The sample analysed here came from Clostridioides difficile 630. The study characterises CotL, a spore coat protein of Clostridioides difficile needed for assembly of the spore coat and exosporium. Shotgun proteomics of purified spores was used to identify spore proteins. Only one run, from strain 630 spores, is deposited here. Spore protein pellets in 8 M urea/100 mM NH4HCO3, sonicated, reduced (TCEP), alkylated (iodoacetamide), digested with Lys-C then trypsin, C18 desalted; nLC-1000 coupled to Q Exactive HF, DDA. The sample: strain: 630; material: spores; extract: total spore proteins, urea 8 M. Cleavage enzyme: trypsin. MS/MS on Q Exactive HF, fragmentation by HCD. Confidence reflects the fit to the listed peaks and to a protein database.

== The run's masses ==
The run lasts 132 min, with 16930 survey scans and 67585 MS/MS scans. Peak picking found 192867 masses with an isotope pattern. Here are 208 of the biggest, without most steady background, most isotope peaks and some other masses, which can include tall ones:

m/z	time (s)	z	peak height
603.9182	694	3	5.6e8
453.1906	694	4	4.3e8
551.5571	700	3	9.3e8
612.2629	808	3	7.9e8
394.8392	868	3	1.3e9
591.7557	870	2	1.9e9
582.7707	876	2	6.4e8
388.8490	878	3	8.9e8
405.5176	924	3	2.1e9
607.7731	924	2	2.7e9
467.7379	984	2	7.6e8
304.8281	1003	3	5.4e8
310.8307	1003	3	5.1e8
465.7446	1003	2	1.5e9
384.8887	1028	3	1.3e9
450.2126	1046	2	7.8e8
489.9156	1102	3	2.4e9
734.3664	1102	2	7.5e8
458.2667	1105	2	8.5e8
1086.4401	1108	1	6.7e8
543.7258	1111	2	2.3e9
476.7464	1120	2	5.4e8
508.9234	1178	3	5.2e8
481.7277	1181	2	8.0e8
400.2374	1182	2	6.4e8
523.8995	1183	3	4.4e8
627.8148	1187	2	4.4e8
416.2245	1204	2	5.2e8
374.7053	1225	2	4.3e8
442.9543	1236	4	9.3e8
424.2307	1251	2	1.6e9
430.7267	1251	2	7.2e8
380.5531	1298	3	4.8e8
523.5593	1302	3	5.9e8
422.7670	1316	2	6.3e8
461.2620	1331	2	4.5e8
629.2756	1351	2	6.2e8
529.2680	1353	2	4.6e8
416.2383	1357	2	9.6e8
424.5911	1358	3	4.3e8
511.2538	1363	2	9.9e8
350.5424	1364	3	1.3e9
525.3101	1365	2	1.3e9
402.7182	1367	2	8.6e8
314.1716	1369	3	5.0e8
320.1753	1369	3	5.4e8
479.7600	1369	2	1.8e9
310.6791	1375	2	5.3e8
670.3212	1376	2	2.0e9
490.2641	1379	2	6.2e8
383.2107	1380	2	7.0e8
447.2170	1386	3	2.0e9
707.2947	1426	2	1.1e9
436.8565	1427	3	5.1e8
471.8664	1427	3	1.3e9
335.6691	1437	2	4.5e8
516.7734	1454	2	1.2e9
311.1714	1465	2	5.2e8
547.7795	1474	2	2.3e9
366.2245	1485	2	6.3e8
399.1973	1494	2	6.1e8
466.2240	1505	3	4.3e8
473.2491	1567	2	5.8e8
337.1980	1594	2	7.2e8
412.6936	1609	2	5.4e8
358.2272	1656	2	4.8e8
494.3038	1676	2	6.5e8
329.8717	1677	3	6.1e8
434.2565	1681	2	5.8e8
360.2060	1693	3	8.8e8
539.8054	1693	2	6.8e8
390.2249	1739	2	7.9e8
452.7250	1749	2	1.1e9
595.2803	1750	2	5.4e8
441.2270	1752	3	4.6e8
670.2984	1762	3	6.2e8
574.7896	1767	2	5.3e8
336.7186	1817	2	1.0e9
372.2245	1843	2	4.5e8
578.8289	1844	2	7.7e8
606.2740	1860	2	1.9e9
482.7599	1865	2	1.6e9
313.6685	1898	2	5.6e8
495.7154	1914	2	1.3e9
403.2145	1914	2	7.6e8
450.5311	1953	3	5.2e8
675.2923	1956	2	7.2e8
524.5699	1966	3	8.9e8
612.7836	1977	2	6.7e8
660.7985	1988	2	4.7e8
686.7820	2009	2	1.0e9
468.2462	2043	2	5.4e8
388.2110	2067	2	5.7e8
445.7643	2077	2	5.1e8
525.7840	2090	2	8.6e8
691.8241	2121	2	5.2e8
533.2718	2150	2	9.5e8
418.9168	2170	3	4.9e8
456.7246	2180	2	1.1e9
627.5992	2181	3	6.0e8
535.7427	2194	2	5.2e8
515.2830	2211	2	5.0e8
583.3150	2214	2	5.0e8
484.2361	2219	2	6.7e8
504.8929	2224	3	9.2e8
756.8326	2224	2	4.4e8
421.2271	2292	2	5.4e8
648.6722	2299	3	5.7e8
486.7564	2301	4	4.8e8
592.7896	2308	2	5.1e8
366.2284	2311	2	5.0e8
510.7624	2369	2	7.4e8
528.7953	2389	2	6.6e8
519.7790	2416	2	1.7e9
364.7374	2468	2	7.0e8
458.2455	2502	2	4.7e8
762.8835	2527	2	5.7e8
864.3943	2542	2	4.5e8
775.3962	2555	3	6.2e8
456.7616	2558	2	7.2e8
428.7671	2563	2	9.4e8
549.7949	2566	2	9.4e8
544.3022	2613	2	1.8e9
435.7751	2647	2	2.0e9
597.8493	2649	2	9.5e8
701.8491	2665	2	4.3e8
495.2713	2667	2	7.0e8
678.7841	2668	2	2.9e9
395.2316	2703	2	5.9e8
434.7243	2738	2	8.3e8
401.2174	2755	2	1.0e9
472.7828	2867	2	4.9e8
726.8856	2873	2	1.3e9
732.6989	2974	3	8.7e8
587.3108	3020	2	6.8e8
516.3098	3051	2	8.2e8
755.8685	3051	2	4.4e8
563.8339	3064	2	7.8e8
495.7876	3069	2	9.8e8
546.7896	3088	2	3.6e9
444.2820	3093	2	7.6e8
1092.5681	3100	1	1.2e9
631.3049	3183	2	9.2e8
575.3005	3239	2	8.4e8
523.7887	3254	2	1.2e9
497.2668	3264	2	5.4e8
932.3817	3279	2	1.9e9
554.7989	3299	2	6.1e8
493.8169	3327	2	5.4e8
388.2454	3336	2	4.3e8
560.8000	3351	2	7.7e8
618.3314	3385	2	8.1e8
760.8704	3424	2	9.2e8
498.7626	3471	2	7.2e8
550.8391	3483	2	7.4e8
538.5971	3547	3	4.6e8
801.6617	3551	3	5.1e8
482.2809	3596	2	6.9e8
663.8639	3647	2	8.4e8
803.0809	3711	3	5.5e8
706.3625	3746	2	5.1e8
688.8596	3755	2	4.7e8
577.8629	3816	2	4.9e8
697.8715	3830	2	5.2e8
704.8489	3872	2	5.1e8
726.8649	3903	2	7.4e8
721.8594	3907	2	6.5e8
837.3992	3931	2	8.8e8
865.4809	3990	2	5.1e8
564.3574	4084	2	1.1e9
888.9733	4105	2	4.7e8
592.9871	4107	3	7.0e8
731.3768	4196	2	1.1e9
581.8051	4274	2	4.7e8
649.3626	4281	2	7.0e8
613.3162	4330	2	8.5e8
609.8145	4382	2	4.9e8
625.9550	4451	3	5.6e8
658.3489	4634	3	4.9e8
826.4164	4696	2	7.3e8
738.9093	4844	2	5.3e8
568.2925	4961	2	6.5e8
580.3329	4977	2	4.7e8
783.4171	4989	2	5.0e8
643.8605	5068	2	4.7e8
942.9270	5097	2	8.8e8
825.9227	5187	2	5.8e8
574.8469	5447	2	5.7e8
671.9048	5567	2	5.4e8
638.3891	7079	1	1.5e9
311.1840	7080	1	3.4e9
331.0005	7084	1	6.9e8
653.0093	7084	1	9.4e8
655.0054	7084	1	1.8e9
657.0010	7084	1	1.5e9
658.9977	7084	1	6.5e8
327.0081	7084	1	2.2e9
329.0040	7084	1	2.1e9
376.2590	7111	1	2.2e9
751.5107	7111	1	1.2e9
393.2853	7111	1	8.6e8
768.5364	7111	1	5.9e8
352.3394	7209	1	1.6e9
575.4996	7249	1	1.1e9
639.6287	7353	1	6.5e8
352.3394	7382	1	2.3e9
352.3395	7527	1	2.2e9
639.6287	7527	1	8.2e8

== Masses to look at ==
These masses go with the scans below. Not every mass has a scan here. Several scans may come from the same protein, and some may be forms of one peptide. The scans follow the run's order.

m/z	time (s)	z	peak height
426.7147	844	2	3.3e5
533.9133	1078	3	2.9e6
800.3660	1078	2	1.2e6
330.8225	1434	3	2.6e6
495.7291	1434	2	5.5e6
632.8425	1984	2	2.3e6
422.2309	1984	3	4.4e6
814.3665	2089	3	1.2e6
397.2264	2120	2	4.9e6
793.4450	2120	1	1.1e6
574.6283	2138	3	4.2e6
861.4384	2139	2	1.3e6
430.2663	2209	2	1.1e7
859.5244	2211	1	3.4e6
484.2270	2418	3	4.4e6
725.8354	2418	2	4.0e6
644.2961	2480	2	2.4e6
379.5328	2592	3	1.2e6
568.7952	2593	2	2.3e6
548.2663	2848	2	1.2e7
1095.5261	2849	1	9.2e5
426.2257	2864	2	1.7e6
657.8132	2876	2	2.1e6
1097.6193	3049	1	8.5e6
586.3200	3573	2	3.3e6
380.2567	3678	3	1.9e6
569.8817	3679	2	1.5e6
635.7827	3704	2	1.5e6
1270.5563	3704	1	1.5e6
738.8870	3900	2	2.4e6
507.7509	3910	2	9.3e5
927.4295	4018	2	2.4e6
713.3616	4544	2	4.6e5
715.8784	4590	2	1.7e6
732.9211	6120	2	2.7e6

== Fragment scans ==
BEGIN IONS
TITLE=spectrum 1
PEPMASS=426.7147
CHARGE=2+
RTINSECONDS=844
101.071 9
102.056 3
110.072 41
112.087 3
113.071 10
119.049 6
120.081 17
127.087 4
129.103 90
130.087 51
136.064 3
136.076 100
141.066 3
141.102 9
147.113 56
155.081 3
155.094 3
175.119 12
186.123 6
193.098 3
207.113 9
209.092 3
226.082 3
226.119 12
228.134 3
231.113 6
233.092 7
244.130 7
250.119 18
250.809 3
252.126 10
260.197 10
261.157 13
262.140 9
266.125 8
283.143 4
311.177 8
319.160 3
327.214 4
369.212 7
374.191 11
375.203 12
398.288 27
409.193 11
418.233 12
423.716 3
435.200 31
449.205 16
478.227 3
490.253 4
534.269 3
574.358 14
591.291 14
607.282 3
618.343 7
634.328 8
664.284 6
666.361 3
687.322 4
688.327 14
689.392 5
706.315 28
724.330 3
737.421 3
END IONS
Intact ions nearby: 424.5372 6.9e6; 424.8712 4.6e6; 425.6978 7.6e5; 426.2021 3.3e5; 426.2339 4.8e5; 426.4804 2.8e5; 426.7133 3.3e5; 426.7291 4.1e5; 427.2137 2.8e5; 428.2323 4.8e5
Fragment annotation: imm. R-NH3 (112.087); y(1)-H2O (129.103); y(1)-NH3 (130.087); imm. Y (136.076); y(1) (147.113); y(2)-H2O (244.130); y(2) (262.140); y(3) (319.160); y(4) (418.233); b(3) (435.200); b(4) (534.269); b(5) (591.291); b(6) (706.315)
Candidates, best first:
1) RYDVGDK 95%

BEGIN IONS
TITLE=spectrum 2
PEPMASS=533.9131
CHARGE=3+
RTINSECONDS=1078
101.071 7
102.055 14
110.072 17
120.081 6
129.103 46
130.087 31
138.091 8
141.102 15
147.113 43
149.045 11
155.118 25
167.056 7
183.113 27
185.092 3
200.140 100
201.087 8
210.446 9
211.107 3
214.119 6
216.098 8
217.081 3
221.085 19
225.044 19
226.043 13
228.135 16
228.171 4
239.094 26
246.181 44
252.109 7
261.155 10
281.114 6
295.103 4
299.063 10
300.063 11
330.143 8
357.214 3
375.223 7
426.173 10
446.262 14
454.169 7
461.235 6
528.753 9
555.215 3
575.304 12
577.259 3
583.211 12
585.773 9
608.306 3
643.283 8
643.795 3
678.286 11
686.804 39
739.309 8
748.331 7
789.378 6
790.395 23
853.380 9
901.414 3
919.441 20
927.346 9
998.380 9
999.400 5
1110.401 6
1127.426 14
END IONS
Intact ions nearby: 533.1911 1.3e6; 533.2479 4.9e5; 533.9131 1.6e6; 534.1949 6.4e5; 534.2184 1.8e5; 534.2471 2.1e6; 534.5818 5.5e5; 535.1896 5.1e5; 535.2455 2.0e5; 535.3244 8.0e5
Fragment annotation: imm. Q (101.071); imm. E (102.055); imm. H (110.072); y(1)-H2O (129.103); y(1)-NH3 (130.087); y(1) (147.113); a(2) (200.140); internal EA (201.087); b(2)-NH3 (211.107); internal SQ (216.098); internal ES (217.081); b(2) (228.135); y(2)-H2O (228.171); y(2) (246.181); internal NH (252.109); y(3)-H2O (357.214); y(3) (375.223); y(4) (446.262); internal SDNH (454.169); y(9)^2 (528.753); y(5) (575.304); y(10)-NH3^2 (577.259); y(10)^2 (585.773); y(11)^2 (643.283); y(12)-NH3^2 (678.286); y(12)^2 (686.804); y(7) (790.395); y(8) (919.441)
Candidates, best first:
1) NLSDNHESQEAEVK 99%

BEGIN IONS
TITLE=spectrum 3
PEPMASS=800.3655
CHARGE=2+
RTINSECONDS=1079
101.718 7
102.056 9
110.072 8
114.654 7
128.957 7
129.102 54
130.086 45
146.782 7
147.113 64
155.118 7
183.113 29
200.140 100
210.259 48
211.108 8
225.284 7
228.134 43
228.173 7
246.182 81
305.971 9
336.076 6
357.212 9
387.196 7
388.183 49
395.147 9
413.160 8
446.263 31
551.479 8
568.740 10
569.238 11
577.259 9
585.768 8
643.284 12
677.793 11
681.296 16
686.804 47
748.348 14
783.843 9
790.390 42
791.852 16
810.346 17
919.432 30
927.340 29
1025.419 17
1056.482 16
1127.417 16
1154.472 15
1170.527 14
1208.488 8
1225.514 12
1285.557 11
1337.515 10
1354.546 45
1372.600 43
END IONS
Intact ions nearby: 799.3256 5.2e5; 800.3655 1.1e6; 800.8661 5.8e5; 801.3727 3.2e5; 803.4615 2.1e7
The same neutral mass as scan 2, at another charge and at about the same time. Recurring here: scan 2's y(1), y(2), y(4), y(7), y(8), y(10)^2, y(11)^2 and y(12)^2.
Fragment annotation: imm. E (102.056); imm. H (110.072); y(1)-H2O (129.102); y(1)-NH3 (130.086); y(1) (147.113); a(2) (200.140); b(2)-NH3 (211.108); b(2) (228.134); y(2)-H2O (228.173); y(2) (246.182); y(3)-H2O (357.212); b(4)-NH3 (413.160); y(4) (446.263); b(10)-H2O^2 (568.740); b(10)-H2O^2 13C (569.238); y(10)-NH3^2 (577.259); y(10)^2 (585.768); y(11)^2 (643.284); y(12)-H2O^2 (677.793); b(6) (681.296); y(12)^2 (686.804); y(7) (790.390); prec-NH3^2 (791.852); b(7) (810.346); y(8) (919.432); b(9) (1025.419); y(9) (1056.482); b(10) (1154.472); y(10) (1170.527); b(11)-NH3 (1208.488); b(11) (1225.514); y(11) (1285.557); b(12)-NH3 (1337.515); b(12) (1354.546); y(12) (1372.600)
Candidates, best first:
1) NLSDNHESQEAEVK 99%

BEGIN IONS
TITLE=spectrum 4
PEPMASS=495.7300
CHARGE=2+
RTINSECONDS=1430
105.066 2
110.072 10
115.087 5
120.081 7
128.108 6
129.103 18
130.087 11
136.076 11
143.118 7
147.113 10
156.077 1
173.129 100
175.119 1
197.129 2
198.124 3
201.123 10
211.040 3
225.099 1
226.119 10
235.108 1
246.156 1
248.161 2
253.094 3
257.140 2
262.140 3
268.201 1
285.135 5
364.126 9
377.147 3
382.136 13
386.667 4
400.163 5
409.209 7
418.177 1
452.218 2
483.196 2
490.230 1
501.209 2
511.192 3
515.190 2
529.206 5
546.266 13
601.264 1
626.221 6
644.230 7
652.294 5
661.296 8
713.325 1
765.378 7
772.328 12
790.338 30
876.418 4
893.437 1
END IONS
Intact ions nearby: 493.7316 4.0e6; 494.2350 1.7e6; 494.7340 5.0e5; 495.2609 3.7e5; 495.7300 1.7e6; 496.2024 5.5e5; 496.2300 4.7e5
Fragment annotation: imm. H (110.072); imm. F (120.081); y(1)-H2O (129.103); y(1)-NH3 (130.087); y(1) (147.113); a(2) (173.129); b(2) (201.123); internal DH-CO (225.099); internal DH (253.094); internal HF-CO (257.140); y(2) (262.140); internal HF (285.135); internal EDH-H2O (364.126); internal EDH (382.136); y(6)-H2O^2 (386.667); internal DHF (400.163); y(3) (409.209); y(7)^2 (452.218); internal DHFD (515.190); internal EDHF (529.206); y(4) (546.266); y(5) (661.296); y(6)-H2O (772.328); y(6) (790.338)
Candidates, best first:
1) SIEDHFDK 99%

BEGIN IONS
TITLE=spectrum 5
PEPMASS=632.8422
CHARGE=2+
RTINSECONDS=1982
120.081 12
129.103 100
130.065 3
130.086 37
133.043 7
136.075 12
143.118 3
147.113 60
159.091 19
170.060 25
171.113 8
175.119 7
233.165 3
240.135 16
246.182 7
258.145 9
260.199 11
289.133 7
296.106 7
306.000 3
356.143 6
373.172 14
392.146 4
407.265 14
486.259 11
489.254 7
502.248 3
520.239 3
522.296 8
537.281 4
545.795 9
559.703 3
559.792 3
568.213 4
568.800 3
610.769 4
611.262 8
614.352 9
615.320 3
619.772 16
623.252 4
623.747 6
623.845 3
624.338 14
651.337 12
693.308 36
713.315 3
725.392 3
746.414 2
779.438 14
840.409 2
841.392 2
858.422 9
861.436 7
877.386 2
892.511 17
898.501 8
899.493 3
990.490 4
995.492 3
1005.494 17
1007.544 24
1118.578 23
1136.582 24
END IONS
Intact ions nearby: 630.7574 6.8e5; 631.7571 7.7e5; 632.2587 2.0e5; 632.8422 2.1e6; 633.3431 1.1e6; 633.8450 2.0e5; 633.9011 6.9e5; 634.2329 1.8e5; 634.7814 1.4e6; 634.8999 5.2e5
Fragment annotation: imm. F (120.081); y(1)-H2O (129.103); y(1)-NH3 (130.086); y(1) (147.113); b(2)-H2O (240.135); b(2) (258.145); y(2) (260.199); b(3)-NH3 (356.143); b(3) (373.172); internal EDF (392.146); y(3) (407.265); b(4) (486.259); internal KEDF (520.239); y(4) (522.296); b(9)^2 (559.792); y(9)^2 (568.800); b(5) (614.352); prec-H2O^2 (623.845); prec-NH3^2 (624.338); y(5) (651.337); b(6)-H2O (725.392); y(6) (779.438); b(7)-H2O (840.409); b(7)-NH3 (841.392); b(7) (858.422); y(7) (892.511); b(8) (1005.494); y(8) (1007.544); b(9) (1118.578); y(9) (1136.582)
Candidates, best first:
1) KEDLKEDFIK 99%

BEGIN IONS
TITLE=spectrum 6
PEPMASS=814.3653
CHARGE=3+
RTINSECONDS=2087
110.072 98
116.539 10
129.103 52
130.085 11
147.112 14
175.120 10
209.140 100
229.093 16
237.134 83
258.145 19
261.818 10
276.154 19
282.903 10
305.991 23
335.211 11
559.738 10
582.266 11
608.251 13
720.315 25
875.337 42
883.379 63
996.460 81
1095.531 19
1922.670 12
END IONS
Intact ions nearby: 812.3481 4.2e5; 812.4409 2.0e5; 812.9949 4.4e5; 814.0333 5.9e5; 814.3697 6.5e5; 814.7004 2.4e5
Fragment annotation: imm. H (110.072); y(1)-H2O (129.103); y(1)-NH3 (130.085); y(1) (147.112); a(2) (209.140); internal NN (229.093); b(2) (237.134); y(2)-H2O (258.145); y(2) (276.154); y(6) (720.315); b(7) (875.337); y(7) (883.379); y(8) (996.460); y(9) (1095.531)
Candidates, best first:
1) HVC[Carbamidomethyl]SEFDKNNNVLYNNTDEK selected as M+1 80%
2) HVC[Carbamidomethyl]SEFDKN[Deamidated]NNVLYNNTDEK 5%
3) another sequence or form 15%

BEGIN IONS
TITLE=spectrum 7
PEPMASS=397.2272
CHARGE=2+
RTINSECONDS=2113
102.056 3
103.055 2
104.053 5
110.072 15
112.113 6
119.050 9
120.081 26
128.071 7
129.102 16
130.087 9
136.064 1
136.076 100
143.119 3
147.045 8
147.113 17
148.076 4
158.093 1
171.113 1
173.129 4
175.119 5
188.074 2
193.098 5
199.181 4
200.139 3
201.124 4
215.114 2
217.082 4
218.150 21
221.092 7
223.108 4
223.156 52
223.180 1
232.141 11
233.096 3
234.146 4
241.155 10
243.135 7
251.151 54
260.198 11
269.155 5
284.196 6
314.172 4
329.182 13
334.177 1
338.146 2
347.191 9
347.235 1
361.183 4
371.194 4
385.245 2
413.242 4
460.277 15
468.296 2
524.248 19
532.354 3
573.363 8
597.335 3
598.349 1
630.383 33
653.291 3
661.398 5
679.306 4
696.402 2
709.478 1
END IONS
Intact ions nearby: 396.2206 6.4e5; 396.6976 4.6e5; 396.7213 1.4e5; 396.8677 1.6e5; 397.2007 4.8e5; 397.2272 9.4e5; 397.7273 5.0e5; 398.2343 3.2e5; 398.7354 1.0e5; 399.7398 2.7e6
Fragment annotation: imm. E (102.056); y(1)-H2O (129.102); y(1)-NH3 (130.087); imm. Y (136.076); internal GI-CO (143.119); y(1) (147.113); internal GI (171.113); a(2) (193.098); y(2)-H2O (200.139); y(2)-NH3 (201.124); y(2) (218.150); b(2) (221.092); internal IE (243.135); internal GII (284.196); internal IEA (314.172); y(3)-H2O (329.182); b(3) (334.177); y(3) (347.191); internal GIIE (413.242); y(4) (460.277); y(5) (573.363); y(6) (630.383)
Candidates, best first:
1) YGIIEAK 99%

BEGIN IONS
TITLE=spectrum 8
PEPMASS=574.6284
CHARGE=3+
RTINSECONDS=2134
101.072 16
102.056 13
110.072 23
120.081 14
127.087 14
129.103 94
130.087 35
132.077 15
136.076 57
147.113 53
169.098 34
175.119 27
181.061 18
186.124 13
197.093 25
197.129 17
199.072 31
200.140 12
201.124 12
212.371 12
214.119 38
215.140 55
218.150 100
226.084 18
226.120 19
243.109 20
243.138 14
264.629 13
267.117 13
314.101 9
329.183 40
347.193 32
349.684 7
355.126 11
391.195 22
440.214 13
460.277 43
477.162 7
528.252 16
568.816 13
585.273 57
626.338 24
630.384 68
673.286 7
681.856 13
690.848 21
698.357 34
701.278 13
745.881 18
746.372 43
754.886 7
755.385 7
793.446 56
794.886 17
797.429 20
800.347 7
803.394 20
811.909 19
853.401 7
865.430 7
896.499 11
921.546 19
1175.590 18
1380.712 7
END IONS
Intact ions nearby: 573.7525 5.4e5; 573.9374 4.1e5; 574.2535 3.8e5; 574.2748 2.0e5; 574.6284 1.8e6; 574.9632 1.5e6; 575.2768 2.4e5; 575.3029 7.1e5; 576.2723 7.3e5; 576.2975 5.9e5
Compared with scan 7, this peptide measures about 928.42 Da heavier. Shared peaks include that scan's y(1), y(2), y(3), y(4) and y(6).
Fragment annotation: imm. Q (101.072); imm. E (102.056); y(1)-H2O (129.103); y(1)-NH3 (130.087); imm. Y (136.076); y(1) (147.113); a(2) (186.124); b(2)-NH3 (197.093); y(2)-H2O (200.140); y(2)-NH3 (201.124); b(2) (214.119); y(2) (218.150); internal NQ (243.109); y(3)-H2O (329.183); y(3) (347.193); y(4) (460.277); y(10)^2 (568.816); y(11)^2 (626.338); y(6) (630.384); y(12)-H2O^2 (681.856); y(12)^2 (690.848); y(13)-H2O^2 (745.881); y(13)-NH3^2 (746.372); y(13)^2 (754.886); y(13)^2 13C (755.385); y(7) (793.446); y(14)-NH3^2 (803.394); y(14)^2 (811.909); y(8) (921.546); y(12) (1380.712)
Candidates, best first:
1) VNQEDTNKYGIIEAK 99%

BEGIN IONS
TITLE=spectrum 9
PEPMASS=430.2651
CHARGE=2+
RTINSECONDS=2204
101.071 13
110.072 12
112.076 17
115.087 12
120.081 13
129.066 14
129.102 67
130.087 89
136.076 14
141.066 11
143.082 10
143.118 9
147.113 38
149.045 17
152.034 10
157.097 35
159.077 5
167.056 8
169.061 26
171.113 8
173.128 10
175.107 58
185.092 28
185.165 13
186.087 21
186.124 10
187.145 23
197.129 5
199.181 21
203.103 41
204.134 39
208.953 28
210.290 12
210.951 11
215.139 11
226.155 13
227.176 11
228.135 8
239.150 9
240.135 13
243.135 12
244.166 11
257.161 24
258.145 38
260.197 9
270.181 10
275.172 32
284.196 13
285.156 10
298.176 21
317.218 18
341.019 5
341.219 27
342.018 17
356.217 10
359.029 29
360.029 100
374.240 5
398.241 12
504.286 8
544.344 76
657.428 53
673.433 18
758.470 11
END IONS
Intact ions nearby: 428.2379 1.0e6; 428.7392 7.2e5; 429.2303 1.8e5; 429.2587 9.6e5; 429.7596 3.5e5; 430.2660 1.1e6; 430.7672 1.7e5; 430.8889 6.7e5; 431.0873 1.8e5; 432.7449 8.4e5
Fragment annotation: imm. Q (101.071); y(1)-H2O (129.102); y(1)-NH3 (130.087); y(1) (147.113); a(2) (175.107); b(2)-H2O (185.092); b(2) (203.103); y(2)-H2O (257.161); y(2)-NH3 (258.145); internal LGV (270.181); y(2) (275.172); internal ILG (284.196); internal GVQ (285.156); b(3)-H2O (298.176); y(3) (374.240); internal LGVQ (398.241); y(5) (544.344); y(6) (657.428)
Candidates, best first:
1) TTILGVQK 95%

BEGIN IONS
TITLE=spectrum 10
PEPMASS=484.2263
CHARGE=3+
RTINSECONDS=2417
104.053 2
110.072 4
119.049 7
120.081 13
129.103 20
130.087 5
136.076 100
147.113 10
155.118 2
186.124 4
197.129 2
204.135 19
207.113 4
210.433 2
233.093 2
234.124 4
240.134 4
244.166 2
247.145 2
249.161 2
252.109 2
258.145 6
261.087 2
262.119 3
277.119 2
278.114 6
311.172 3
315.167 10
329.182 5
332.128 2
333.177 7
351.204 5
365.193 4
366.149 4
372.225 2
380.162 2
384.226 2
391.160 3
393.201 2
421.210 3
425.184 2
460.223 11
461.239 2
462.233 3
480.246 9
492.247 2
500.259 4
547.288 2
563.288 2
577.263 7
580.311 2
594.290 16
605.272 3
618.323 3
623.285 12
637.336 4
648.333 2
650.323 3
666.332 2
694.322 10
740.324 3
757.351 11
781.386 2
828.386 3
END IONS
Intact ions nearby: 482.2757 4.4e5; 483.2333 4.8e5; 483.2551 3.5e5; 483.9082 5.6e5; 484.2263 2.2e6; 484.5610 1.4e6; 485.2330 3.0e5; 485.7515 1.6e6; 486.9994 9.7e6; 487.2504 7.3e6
Fragment annotation: imm. M (104.053); imm. F (120.081); y(1)-H2O (129.103); y(1)-NH3 (130.087); imm. Y (136.076); y(1) (147.113); y(2)-H2O (186.124); y(2) (204.135); internal NF-CO (234.124); b(2)-H2O (240.134); b(2) (258.145); internal NF (262.119); internal FE (277.119); internal YN (278.114); b(3)-H2O (311.172); y(3)-H2O (315.167); b(3) (329.182); internal EAM (332.128); y(3) (333.177); internal AMY (366.149); internal NFE (391.160); internal YNF (425.184); b(4) (460.223); y(4)-H2O (462.233); y(4) (480.246); y(5)-NH3 (577.263); y(5) (594.290); b(5)-H2O (605.272); b(5) (623.285); a(6) (666.332); b(6) (694.322); y(6)-NH3 (740.324); y(6) (757.351); y(7) (828.386)
Candidates, best first:
1) KEAMYAYNFEGK 99%
Probably co-isolated: INHLGDYGTQFGK/3 at m/z 483.91, with y(3) (351.204); b(3) (365.193); y(5) (580.311); b(6) (650.323)

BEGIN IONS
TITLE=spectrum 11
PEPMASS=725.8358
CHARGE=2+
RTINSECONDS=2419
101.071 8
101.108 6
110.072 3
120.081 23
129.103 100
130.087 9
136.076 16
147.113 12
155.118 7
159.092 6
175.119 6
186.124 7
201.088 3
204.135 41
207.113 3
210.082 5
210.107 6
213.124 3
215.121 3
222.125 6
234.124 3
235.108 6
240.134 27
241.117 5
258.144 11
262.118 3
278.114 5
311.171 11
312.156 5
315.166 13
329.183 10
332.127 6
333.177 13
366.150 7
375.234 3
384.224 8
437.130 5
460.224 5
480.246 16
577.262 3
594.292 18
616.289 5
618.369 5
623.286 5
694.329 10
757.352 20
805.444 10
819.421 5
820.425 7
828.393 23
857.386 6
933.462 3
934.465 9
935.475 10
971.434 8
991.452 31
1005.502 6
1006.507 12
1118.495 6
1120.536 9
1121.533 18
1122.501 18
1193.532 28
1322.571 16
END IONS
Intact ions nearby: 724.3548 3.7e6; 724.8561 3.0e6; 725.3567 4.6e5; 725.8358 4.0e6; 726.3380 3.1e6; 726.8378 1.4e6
The same neutral mass as scan 10, at another charge and at about the same time. Shared peaks include scan 10's b(6), y(1), y(2), y(3), y(4), y(5), y(6) and y(7).
Fragment annotation: a(1) (101.108); imm. F (120.081); y(1)-H2O (129.103); y(1)-NH3 (130.087); imm. Y (136.076); y(1) (147.113); y(2)-H2O (186.124); internal EA (201.088); y(2) (204.135); internal YA-CO (207.113); internal NF-CO (234.124); internal YA (235.108); b(2)-H2O (240.134); b(2)-NH3 (241.117); b(2) (258.144); internal NF (262.118); internal YN (278.114); b(3)-H2O (311.171); b(3)-NH3 (312.156); y(3)-H2O (315.166); b(3) (329.183); internal EAM (332.127); y(3) (333.177); internal AMY (366.150); b(4) (460.224); y(4) (480.246); y(5)-NH3 (577.262); y(5) (594.292); b(5) (623.286); b(6) (694.329); y(6) (757.352); y(7) (828.393); b(7) (857.386); b(8) (971.434); y(8) (991.452); b(9) (1118.495); y(9) (1122.501); y(10) (1193.532); y(11) (1322.571)
Candidates, best first:
1) KEAMYAYNFEGK 99%

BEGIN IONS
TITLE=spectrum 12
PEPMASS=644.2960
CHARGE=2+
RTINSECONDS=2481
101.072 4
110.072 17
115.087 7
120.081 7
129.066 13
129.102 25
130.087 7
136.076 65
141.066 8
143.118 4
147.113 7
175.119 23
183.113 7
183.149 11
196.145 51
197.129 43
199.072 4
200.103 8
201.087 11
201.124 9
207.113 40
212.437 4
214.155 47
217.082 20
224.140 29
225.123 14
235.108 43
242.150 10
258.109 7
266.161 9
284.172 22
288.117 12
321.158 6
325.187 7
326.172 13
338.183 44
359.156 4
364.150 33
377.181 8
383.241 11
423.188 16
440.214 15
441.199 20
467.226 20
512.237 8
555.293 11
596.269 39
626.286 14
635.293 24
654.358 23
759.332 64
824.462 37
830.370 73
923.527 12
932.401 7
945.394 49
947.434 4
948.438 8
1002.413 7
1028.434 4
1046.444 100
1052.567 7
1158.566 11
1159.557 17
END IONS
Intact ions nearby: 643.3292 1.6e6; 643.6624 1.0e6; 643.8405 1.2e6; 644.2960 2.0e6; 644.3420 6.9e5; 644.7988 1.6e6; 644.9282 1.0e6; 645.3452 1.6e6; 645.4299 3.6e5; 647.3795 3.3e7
Fragment annotation: a(1) (101.072); imm. Y (136.076); y(1) (175.119); internal TD-H2O (199.072); internal AY-CO (207.113); a(2) (214.155); internal TD (217.082); b(2)-H2O (224.140); b(2)-NH3 (225.123); internal AY (235.108); b(2) (242.150); internal TDA (288.117); y(2)-NH3 (321.158); b(3)-H2O (325.187); b(3)-NH3 (326.172); y(2) (338.183); internal AYE (364.150); b(4)-H2O (440.214); b(4)-NH3 (441.199); y(3) (467.226); b(5)-NH3 (512.237); y(4) (596.269); prec-H2O^2 (635.293); y(5) (759.332); y(6) (830.370); b(8)-H2O (932.401); y(7) (945.394); y(8)-H2O (1028.434); y(8) (1046.444)
Candidates, best first:
1) QLTDAYEEYR 99%

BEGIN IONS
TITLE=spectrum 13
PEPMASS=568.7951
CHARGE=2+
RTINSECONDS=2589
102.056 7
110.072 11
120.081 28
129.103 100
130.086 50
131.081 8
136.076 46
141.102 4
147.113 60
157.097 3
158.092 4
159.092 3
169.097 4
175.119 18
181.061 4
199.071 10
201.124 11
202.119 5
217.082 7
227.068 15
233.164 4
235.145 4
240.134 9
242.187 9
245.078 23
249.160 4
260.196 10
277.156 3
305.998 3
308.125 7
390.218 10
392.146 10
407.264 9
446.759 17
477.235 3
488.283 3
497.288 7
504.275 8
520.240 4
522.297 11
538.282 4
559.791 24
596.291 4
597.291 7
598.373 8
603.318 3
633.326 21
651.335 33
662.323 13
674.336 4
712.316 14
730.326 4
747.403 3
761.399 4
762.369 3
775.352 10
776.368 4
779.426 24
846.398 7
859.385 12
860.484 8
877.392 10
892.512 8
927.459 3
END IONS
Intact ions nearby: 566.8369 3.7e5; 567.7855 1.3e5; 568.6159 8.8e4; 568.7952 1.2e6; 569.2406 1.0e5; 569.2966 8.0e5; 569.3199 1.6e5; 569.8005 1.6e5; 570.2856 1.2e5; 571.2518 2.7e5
Relative to scan 5, this peptide measures about 128.09 Da lighter. Recurring here: that scan's y(1), y(2), y(3), y(4), y(5), y(6) and y(7). Shifted by that mass: scan 5's b(3) to 245.078 (b(2) here), b(7) to 730.326 (b(6) here), b(8) to 877.392 (b(7) here).
Fragment annotation: a(1) (102.056); imm. F (120.081); y(1)-H2O (129.103); y(1)-NH3 (130.086); y(1) (147.113); a(2) (217.082); b(2)-H2O (227.068); y(2)-H2O (242.187); b(2) (245.078); y(2) (260.196); y(6)^2 (390.218); internal EDF (392.146); y(3) (407.264); y(7)^2 (446.759); y(8)^2 (504.275); internal KEDF (520.240); y(4) (522.297); prec-H2O^2 (559.791); b(5)-H2O (597.291); y(5)-H2O (633.326); y(5) (651.335); b(6)-H2O (712.316); b(6) (730.326); y(6) (779.426); b(7)-H2O (859.385); b(7) (877.392); y(7) (892.512)
Candidates, best first:
1) EDLKEDFIK 99%

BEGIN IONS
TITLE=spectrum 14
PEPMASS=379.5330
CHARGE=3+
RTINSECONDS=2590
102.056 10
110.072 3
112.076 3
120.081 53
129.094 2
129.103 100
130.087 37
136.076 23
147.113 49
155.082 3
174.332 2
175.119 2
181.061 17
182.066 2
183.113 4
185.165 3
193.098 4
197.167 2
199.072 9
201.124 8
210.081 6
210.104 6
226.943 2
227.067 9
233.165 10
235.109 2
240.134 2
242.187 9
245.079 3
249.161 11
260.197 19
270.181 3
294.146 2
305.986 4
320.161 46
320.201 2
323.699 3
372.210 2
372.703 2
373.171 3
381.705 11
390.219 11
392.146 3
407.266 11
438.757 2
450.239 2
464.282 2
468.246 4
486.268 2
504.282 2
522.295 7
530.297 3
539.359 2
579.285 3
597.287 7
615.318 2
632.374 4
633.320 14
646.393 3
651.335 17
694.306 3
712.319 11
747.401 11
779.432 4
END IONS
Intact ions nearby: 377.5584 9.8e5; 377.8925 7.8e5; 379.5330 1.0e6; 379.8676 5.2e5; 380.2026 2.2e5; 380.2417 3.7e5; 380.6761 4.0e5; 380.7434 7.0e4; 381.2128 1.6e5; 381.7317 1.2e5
The same neutral mass as scan 13, at another charge and at about the same time. Recurring here: scan 13's b(2), y(1), y(2), y(3), y(4), y(5), y(6) and y(6)^2.
Fragment annotation: a(1) (102.056); imm. F (120.081); y(1)-H2O (129.103); y(1)-NH3 (130.087); y(1) (147.113); b(2)-H2O (227.067); y(2)-H2O (242.187); b(2) (245.079); y(2) (260.197); internal KED (373.171); y(6)-NH3^2 (381.705); y(6)^2 (390.219); internal EDF (392.146); y(3) (407.266); b(4)-H2O (468.246); y(4)-H2O (504.282); y(4) (522.295); b(5)-H2O (597.287); y(5)-H2O (633.320); y(5) (651.335); b(6)-H2O (712.319); y(6) (779.432)
Candidates, best first:
1) EDLKEDFIK 99%

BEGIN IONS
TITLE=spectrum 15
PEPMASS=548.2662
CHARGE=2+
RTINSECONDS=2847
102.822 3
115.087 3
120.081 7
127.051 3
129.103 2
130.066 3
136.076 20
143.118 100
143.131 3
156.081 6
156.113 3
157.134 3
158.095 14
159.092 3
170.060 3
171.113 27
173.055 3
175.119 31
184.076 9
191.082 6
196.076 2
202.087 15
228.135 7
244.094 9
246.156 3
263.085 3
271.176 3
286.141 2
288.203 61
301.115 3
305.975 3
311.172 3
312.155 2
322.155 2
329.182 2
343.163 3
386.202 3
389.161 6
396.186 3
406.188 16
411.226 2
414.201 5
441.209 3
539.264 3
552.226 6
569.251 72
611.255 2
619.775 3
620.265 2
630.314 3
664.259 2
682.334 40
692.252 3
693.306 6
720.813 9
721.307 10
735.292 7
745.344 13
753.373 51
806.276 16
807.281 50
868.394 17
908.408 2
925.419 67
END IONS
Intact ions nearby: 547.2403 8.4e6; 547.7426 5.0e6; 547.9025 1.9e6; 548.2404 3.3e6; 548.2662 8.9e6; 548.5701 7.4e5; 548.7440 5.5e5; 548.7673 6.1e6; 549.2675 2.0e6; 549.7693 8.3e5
Fragment annotation: imm. Y (136.076); a(2) (143.118); y(1)-NH3 (158.095); b(2) (171.113); internal GD (173.055); y(1) (175.119); b(3) (228.135); internal GDA (244.094); y(2) (246.156); internal LGD (286.141); b(4) (343.163); a(5) (386.202); y(3)-NH3 (389.161); b(5)-H2O (396.186); y(3) (406.188); b(5) (414.201); prec-H2O^2 (539.264); y(4)-NH3 (552.226); y(4) (569.251); y(5) (682.334); y(6) (753.373); y(7) (868.394); y(8) (925.419)
Candidates, best first:
1) GLGDAIYC[Carbamidomethyl]AR 99%

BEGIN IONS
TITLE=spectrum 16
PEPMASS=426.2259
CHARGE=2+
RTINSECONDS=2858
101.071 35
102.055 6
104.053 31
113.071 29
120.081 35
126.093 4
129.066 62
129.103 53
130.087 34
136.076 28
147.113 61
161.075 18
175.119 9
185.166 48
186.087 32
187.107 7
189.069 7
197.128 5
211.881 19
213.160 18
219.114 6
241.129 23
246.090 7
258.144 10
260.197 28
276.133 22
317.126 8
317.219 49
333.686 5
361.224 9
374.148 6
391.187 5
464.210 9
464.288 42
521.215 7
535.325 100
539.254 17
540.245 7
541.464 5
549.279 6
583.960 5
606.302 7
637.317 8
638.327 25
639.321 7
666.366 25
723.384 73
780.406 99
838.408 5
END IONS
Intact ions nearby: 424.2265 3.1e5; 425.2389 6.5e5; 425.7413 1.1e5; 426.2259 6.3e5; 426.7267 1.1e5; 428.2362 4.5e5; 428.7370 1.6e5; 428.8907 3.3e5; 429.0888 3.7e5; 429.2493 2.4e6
Fragment annotation: a(2) (101.071); imm. M (104.053); imm. F (120.081); b(2) (129.066); y(1)-H2O (129.103); y(1)-NH3 (130.087); y(1) (147.113); internal GM-CO (161.075); b(3) (186.087); internal GM (189.069); internal AF (219.114); internal GGM (246.090); y(2) (260.197); internal AFG (276.133); b(4) (317.126); y(3) (317.219); y(6)^2 (333.686); y(4) (464.288); y(5) (535.325); y(6) (666.366); y(7) (723.384); y(8) (780.406)
Candidates, best first:
1) AGGMAFGIK 99%

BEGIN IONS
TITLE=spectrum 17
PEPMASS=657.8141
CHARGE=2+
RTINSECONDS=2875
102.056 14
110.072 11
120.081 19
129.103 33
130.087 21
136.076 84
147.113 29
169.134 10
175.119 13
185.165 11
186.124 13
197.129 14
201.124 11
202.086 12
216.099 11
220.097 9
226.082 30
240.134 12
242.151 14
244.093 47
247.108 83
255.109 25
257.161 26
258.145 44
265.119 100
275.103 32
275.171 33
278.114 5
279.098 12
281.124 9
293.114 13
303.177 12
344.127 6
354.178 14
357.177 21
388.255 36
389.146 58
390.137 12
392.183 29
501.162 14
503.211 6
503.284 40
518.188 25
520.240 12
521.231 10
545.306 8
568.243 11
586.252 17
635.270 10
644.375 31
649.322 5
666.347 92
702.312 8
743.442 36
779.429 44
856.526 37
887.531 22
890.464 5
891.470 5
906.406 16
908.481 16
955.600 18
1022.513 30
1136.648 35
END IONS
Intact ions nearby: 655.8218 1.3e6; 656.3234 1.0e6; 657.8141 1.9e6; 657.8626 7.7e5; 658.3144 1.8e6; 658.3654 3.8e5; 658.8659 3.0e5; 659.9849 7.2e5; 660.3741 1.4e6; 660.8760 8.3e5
Fragment annotation: a(1) (102.056); y(1)-H2O (129.103); y(1)-NH3 (130.087); imm. Y (136.076); y(1) (147.113); internal NE-CO (216.099); internal NE-H2O (226.082); internal IQ (242.151); internal NE (244.093); y(2)-H2O (257.161); y(2)-NH3 (258.145); a(2) (265.119); b(2)-H2O (275.103); y(2) (275.171); internal YN (278.114); internal YD (279.098); b(2) (293.114); internal NEI (357.177); y(3) (388.255); b(3)-H2O (389.146); b(3)-NH3 (390.137); internal IYD (392.183); y(4) (503.284); b(4)-H2O (518.188); internal YNEI (520.240); y(5)-NH3 (649.322); y(5) (666.347); y(6) (779.429); y(7)-H2O (890.464); y(7)-H2O 13C (891.470); y(7) (908.481); y(8) (1022.513)
Candidates, best first:
1) EYNEIYDIQK 99%

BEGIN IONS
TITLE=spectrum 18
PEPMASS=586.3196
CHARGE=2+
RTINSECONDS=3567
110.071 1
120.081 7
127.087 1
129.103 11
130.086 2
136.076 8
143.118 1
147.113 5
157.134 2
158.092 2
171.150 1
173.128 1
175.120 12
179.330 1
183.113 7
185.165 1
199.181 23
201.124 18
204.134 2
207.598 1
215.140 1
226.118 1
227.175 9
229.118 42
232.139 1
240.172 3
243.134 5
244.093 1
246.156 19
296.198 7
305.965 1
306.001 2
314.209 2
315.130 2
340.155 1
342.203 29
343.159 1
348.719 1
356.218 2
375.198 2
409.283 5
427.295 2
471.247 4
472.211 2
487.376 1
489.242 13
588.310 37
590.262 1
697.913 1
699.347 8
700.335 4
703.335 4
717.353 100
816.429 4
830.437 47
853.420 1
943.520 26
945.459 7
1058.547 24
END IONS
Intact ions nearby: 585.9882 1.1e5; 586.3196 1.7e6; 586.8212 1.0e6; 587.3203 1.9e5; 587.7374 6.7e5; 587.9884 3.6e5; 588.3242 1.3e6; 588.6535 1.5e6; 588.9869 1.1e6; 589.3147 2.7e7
Fragment annotation: y(1)-NH3 (158.092); y(1) (175.120); internal LI-CO (199.181); a(2) (201.124); internal IE-CO (215.140); internal LI (227.175); b(2) (229.118); internal IE (243.134); internal NE (244.093); y(2) (246.156); a(3) (314.209); internal NEA (315.130); b(3) (342.203); internal EVN (343.159); internal LIE (356.218); y(3) (375.198); internal DLIE (471.247); y(4)-NH3 (472.211); y(4) (489.242); y(5) (588.310); y(6)-H2O (699.347); y(6) (717.353); y(7) (830.437); y(8) (943.520); y(9) (1058.547)
Candidates, best first:
1) IDLIEVNEAR 99%

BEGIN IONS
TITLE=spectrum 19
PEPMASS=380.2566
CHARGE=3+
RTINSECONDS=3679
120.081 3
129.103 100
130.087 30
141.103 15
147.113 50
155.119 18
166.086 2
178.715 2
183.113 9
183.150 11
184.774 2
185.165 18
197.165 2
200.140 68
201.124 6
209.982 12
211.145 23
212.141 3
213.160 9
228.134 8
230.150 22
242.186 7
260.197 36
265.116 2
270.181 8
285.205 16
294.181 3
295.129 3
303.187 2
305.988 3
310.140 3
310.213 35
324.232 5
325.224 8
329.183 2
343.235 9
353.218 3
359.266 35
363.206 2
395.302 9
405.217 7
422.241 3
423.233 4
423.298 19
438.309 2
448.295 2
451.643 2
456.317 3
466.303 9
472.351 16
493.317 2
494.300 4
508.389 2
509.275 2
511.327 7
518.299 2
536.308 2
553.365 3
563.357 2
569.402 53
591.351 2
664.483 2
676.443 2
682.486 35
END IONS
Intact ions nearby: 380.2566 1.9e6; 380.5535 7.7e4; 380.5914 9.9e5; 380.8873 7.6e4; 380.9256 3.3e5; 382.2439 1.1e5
Fragment annotation: y(1)-H2O (129.103); y(1)-NH3 (130.087); y(1) (147.113); internal LP-CO (183.150); internal LV-CO (185.165); a(2) (200.140); internal LP (211.145); internal TK-H2O (212.141); internal LV (213.160); b(2) (228.134); internal TK (230.150); y(2)-H2O (242.186); y(2) (260.197); y(5)^2 (285.205); internal PLV (310.213); internal ITK-H2O (325.224); b(3) (329.183); internal ITK (343.235); y(3) (359.266); internal LPLV (423.298); y(8)^2 (456.317); y(4) (472.351); y(5) (569.402); y(6) (682.486)
Candidates, best first:
1) NITKLPLVIK 99%

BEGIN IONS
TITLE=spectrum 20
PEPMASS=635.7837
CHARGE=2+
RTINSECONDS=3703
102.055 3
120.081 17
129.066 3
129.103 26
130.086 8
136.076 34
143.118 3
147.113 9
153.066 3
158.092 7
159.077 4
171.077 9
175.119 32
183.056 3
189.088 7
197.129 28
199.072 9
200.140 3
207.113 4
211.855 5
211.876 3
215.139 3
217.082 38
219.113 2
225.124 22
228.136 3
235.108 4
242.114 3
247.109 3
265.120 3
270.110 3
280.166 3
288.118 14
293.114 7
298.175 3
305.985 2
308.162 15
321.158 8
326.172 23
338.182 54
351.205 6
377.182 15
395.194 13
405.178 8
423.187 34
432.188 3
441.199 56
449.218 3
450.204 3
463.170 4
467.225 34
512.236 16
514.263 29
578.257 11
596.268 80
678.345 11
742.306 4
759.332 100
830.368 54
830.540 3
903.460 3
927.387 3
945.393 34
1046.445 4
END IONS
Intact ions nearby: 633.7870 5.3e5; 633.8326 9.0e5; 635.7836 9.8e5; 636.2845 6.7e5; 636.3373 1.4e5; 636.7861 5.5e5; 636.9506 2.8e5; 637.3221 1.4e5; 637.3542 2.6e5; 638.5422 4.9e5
Against scan 12, this peptide measures about 17.02 Da lighter. Recurring here: that scan's y(1), y(2), y(3), y(4), y(5), y(6), y(7) and y(8). Shifted by that mass: that scan's b(2) to 225.124.
Fragment annotation: imm. E (102.055); imm. Y (136.076); y(1)-NH3 (158.092); y(1) (175.119); internal TD-CO (189.088); a(2) (197.129); internal TD-H2O (199.072); b(2)-H2O (207.113); internal LT (215.139); internal TD (217.082); b(2) (225.124); internal AY (235.108); internal YE-CO (265.120); internal TDA-H2O (270.110); internal TDA (288.118); internal YE (293.114); a(3) (298.175); b(3)-H2O (308.162); y(2)-NH3 (321.158); b(3) (326.172); y(2) (338.182); b(4)-H2O (423.187); b(4) (441.199); y(3)-H2O (449.218); y(3) (467.225); b(5) (512.236); y(4)-H2O (578.257); y(4) (596.268); y(5)-NH3 (742.306); y(5) (759.332); y(6) (830.368); y(7)-H2O (927.387); y(7) (945.393); y(8) (1046.445)
Candidates, best first:
1) [Gln->pyro-Glu]-QLTDAYEEYR 99%

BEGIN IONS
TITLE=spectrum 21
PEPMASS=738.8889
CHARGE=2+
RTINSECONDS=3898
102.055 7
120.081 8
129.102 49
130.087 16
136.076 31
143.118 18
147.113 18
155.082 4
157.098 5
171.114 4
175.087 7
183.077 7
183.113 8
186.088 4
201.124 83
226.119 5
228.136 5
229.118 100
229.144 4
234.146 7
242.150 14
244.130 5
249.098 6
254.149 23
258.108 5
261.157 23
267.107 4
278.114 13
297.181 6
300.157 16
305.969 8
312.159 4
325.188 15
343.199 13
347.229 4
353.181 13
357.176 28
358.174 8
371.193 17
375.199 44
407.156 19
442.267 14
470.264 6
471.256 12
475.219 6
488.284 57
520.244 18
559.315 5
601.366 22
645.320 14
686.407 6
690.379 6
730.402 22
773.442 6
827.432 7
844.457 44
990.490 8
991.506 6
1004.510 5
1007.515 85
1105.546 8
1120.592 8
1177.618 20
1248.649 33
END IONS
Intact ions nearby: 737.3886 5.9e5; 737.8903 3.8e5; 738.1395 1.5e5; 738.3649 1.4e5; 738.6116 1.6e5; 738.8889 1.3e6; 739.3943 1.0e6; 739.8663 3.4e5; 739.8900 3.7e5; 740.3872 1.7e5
Fragment annotation: imm. E (102.055); y(1)-H2O (129.102); y(1)-NH3 (130.087); imm. Y (136.076); internal GI-CO (143.118); y(1) (147.113); internal GI (171.114); a(2) (201.124); internal LN (228.136); b(2) (229.118); internal AGI (242.150); y(2)-NH3 (244.130); internal EAG (258.108); y(2) (261.157); internal YN (278.114); b(3) (300.157); b(4) (357.176); y(3)-NH3 (358.174); internal EAGI (371.193); y(3) (375.199); internal YNE (407.156); a(5) (442.267); b(5) (470.264); y(4)-NH3 (471.256); y(4) (488.284); internal IYNE (520.244); y(5) (601.366); y(6) (730.402); y(7)-NH3 (827.432); y(7) (844.457); y(8)-NH3 (990.490); y(8) (1007.515); y(9) (1120.592); y(10) (1177.618); y(11) (1248.649)
Candidates, best first:
1) VEAGIYNEILNNK 99%

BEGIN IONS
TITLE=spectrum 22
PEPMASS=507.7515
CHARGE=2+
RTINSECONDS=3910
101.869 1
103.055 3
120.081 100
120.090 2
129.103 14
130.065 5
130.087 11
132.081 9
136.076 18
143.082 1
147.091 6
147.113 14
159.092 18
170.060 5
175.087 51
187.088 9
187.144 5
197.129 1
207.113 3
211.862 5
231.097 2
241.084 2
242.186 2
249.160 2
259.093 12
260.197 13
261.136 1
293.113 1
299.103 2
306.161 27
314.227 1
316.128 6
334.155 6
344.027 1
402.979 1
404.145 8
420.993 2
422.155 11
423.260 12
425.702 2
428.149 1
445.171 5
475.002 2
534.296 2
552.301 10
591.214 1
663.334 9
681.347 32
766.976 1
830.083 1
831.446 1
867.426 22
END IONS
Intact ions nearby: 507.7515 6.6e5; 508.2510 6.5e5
Fragment annotation: imm. F (120.081); y(1)-H2O (129.103); y(1)-NH3 (130.087); imm. Y (136.076); y(1) (147.113); imm. W (159.092); internal EE-CO (231.097); internal EE-H2O (241.084); y(2)-H2O (242.186); internal EE (259.093); y(2) (260.197); internal EY (293.113); a(2) (306.161); internal WE (316.128); b(2) (334.155); internal EEY-H2O (404.145); internal EEY (422.155); y(3) (423.260); y(6)-NH3^2 (425.702); internal WEE (445.171); y(4)-H2O (534.296); y(4) (552.301); y(5)-H2O (663.334); y(5) (681.347); y(6) (867.426)
Candidates, best first:
1) FWEEYLK 99%

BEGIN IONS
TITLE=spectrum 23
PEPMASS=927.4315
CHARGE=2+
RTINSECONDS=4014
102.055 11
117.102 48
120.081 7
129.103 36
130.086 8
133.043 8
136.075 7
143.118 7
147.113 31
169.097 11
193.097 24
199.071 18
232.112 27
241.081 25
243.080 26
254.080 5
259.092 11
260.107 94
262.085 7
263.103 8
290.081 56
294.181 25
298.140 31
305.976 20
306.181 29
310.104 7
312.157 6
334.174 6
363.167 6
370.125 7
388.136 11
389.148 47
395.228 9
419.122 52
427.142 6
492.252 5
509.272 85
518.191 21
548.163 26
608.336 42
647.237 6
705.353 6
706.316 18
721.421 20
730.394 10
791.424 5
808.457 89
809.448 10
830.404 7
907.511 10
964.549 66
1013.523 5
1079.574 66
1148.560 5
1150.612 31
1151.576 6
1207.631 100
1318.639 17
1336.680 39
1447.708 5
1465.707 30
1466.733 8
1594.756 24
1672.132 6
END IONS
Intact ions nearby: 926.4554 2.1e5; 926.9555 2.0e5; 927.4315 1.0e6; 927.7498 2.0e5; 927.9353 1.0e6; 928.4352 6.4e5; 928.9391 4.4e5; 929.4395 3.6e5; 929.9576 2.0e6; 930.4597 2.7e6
Fragment annotation: imm. E (102.055); imm. F (120.081); y(1)-H2O (129.103); y(1)-NH3 (130.086); imm. C(cam) (133.043); y(1) (147.113); a(2) (232.112); internal EE-H2O (241.081); internal EE (259.092); b(2) (260.107); internal C[Carbamidomethyl]E-CO (262.085); internal C[Carbamidomethyl]E (290.081); y(2) (294.181); internal NTF (363.167); internal EEE-H2O (370.125); internal EEE (388.136); b(3) (389.148); y(3) (395.228); internal C[Carbamidomethyl]EE (419.122); y(4) (509.272); b(4) (518.191); internal C[Carbamidomethyl]EEE (548.163); y(5) (608.336); b(5) (647.237); y(6) (721.421); y(7)-NH3 (791.424); y(7) (808.457); y(9) (964.549); y(10) (1079.574); y(11) (1150.612); y(12) (1207.631); y(13) (1336.680); y(14)-H2O (1447.708); y(14) (1465.707); y(15) (1594.756)
Candidates, best first:
1) VC[Carbamidomethyl]EEEGADGVSLVNTFK 99%

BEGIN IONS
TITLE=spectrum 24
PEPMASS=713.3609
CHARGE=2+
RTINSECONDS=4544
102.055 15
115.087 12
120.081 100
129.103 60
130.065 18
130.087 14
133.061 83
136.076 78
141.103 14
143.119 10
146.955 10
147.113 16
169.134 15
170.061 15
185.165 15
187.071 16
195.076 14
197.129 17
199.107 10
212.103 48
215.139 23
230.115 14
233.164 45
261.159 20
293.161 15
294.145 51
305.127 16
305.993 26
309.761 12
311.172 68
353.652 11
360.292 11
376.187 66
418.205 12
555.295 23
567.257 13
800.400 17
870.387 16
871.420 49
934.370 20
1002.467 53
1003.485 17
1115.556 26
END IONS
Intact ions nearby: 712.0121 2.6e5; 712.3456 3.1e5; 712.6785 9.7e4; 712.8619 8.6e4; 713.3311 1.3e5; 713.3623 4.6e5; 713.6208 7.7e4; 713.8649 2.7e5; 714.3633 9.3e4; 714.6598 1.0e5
Fragment annotation: imm. F (120.081); y(1)-H2O (129.103); y(1)-NH3 (130.087); y(1) (147.113); internal PV-CO (169.134); b(2)-NH3 (195.076); internal PV (197.129); b(2) (212.103); b(3)-H2O (293.161); b(3)-NH3 (294.145); b(3) (311.172); b(5) (555.295); y(8) (800.400); b(9) (871.420); y(10) (1002.467); y(11) (1115.556)
Candidates, best first:
1) NPVIMASGTFGFGK 99%

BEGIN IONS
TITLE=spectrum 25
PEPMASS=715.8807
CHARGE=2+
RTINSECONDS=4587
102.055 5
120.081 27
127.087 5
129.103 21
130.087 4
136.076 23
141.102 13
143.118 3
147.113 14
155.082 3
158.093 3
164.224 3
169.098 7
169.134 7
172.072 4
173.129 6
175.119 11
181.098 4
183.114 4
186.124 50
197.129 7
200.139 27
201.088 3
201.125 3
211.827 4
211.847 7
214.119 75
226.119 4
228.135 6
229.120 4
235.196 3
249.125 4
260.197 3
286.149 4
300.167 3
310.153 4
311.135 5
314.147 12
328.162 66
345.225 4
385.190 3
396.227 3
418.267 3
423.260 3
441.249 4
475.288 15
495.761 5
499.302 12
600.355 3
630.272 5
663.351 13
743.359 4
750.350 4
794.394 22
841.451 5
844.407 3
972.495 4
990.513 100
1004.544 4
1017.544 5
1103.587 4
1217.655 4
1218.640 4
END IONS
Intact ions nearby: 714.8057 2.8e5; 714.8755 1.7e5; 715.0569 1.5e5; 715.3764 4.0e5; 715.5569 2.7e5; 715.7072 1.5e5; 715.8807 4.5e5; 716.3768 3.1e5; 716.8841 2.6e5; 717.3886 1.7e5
Fragment annotation: y(1)-H2O (129.103); y(1)-NH3 (130.087); y(1) (147.113); internal PV-CO (169.134); a(2) (186.124); internal PV (197.129); internal NI-CO (200.139); b(2) (214.119); internal NI (228.135); a(3) (300.167); b(3)-H2O (310.153); b(3)-NH3 (311.135); b(3) (328.162); internal PVMG (385.190); y(4) (418.267); b(4) (441.249); y(5) (475.288); y(10)^2 (495.761); y(7) (663.351); y(8) (794.394); y(10)-H2O (972.495); y(10) (990.513); y(11) (1103.587)
Candidates, best first:
1) NVNIPVMGMGGITK 98%

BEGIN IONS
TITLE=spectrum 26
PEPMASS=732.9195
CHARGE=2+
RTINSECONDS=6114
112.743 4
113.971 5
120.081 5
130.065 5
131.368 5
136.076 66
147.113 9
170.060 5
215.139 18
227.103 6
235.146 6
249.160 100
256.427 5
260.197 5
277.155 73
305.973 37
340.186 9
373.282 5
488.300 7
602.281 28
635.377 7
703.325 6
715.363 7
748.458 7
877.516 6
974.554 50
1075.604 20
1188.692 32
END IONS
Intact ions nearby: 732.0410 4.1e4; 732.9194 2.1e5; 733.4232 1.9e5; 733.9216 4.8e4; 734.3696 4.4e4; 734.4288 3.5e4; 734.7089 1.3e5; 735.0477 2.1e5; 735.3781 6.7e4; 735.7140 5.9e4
Fragment annotation: imm. F (120.081); imm. Y (136.076); y(1) (147.113); internal IT (215.139); internal PE (227.103); a(2) (249.160); y(2) (260.197); b(2) (277.155); internal PEI (340.186); y(3) (373.282); y(4) (488.300); internal PEIFD (602.281); y(5) (635.377); internal PEIFDI (715.363); y(6) (748.458); y(7) (877.516); y(8) (974.554); y(9) (1075.604); y(10) (1188.692)
Candidates, best first:
1) YIITPEIFDILK 99%

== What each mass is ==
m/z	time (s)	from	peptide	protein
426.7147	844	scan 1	RYDVGDK	gtaB1
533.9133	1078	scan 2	NLSDNHESQEAEVK	SEC-C domain-containing protein (Q181H5)
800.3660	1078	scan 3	NLSDNHESQEAEVK	SEC-C domain-containing protein (Q181H5)
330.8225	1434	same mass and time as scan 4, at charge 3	SIEDHFDK	gtaB1
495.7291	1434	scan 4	SIEDHFDK	gtaB1
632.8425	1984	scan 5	KEDLKEDFIK	gtaB1
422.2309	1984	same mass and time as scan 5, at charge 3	KEDLKEDFIK	gtaB1
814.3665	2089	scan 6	HVC[Carbamidomethyl]SEFDKNNNVLYNNTDEK selected as M+1 (uncertain)	gtaB1
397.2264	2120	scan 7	YGIIEAK	gtaB1
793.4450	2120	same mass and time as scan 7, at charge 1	YGIIEAK	gtaB1
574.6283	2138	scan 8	VNQEDTNKYGIIEAK	gtaB1
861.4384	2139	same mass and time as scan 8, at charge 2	VNQEDTNKYGIIEAK	gtaB1
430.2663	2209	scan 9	TTILGVQK	gtaB1
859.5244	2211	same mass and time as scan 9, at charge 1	TTILGVQK	gtaB1
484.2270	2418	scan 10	KEAMYAYNFEGK	gtaB1
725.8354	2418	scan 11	KEAMYAYNFEGK	gtaB1
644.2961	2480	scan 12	QLTDAYEEYR	gtaB1
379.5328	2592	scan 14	EDLKEDFIK	gtaB1
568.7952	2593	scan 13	EDLKEDFIK	gtaB1
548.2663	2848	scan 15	GLGDAIYC[Carbamidomethyl]AR	gtaB1
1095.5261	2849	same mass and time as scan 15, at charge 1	GLGDAIYC[Carbamidomethyl]AR	gtaB1
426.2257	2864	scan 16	AGGMAFGIK	pyrD
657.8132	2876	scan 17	EYNEIYDIQK	pyrD
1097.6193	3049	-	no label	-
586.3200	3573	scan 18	IDLIEVNEAR	gtaB1
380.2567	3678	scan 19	NITKLPLVIK	pyrD
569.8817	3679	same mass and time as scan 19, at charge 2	NITKLPLVIK	pyrD
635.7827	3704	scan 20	[Gln->pyro-Glu]-QLTDAYEEYR	gtaB1
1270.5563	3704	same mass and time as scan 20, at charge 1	[Gln->pyro-Glu]-QLTDAYEEYR	gtaB1
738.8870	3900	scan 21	VEAGIYNEILNNK	SEC-C domain-containing protein (Q181H5)
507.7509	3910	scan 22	FWEEYLK	SEC-C domain-containing protein (Q181H5)
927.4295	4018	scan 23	VC[Carbamidomethyl]EEEGADGVSLVNTFK	pyrD
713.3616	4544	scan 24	NPVIMASGTFGFGK	pyrD
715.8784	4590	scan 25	NVNIPVMGMGGITK	pyrD
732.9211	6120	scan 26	YIITPEIFDILK	gtaB1

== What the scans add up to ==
- Scans 1, 4, 5, 6, 7, 8, 9, 10, 11, 12, 13, 14, 15, 18, 20 and 26: 13 peptides of UTP--glucose-1-phosphate uridylyltransferase (gtaB1, Q180Y5). These scans cover residues 64-71, 110-119, 145-177, 208-219, 241-259, 273-282 and 286-315 of its 321 residues.
- Scans 2, 3, 21 and 22: 3 peptides of SEC-C domain-containing protein (CD630_35710, Q181H5). These scans cover residues 9-42 of its 165 residues.
- Scans 16, 17, 19, 23, 24 and 25: 6 peptides of Dihydroorotate dehydrogenase B (NAD(+)), catalytic subunit (pyrD, Q18CS6). These scans cover residues 15-38, 134-142, 155-164, 178-194 and 233-246 of its 300 residues.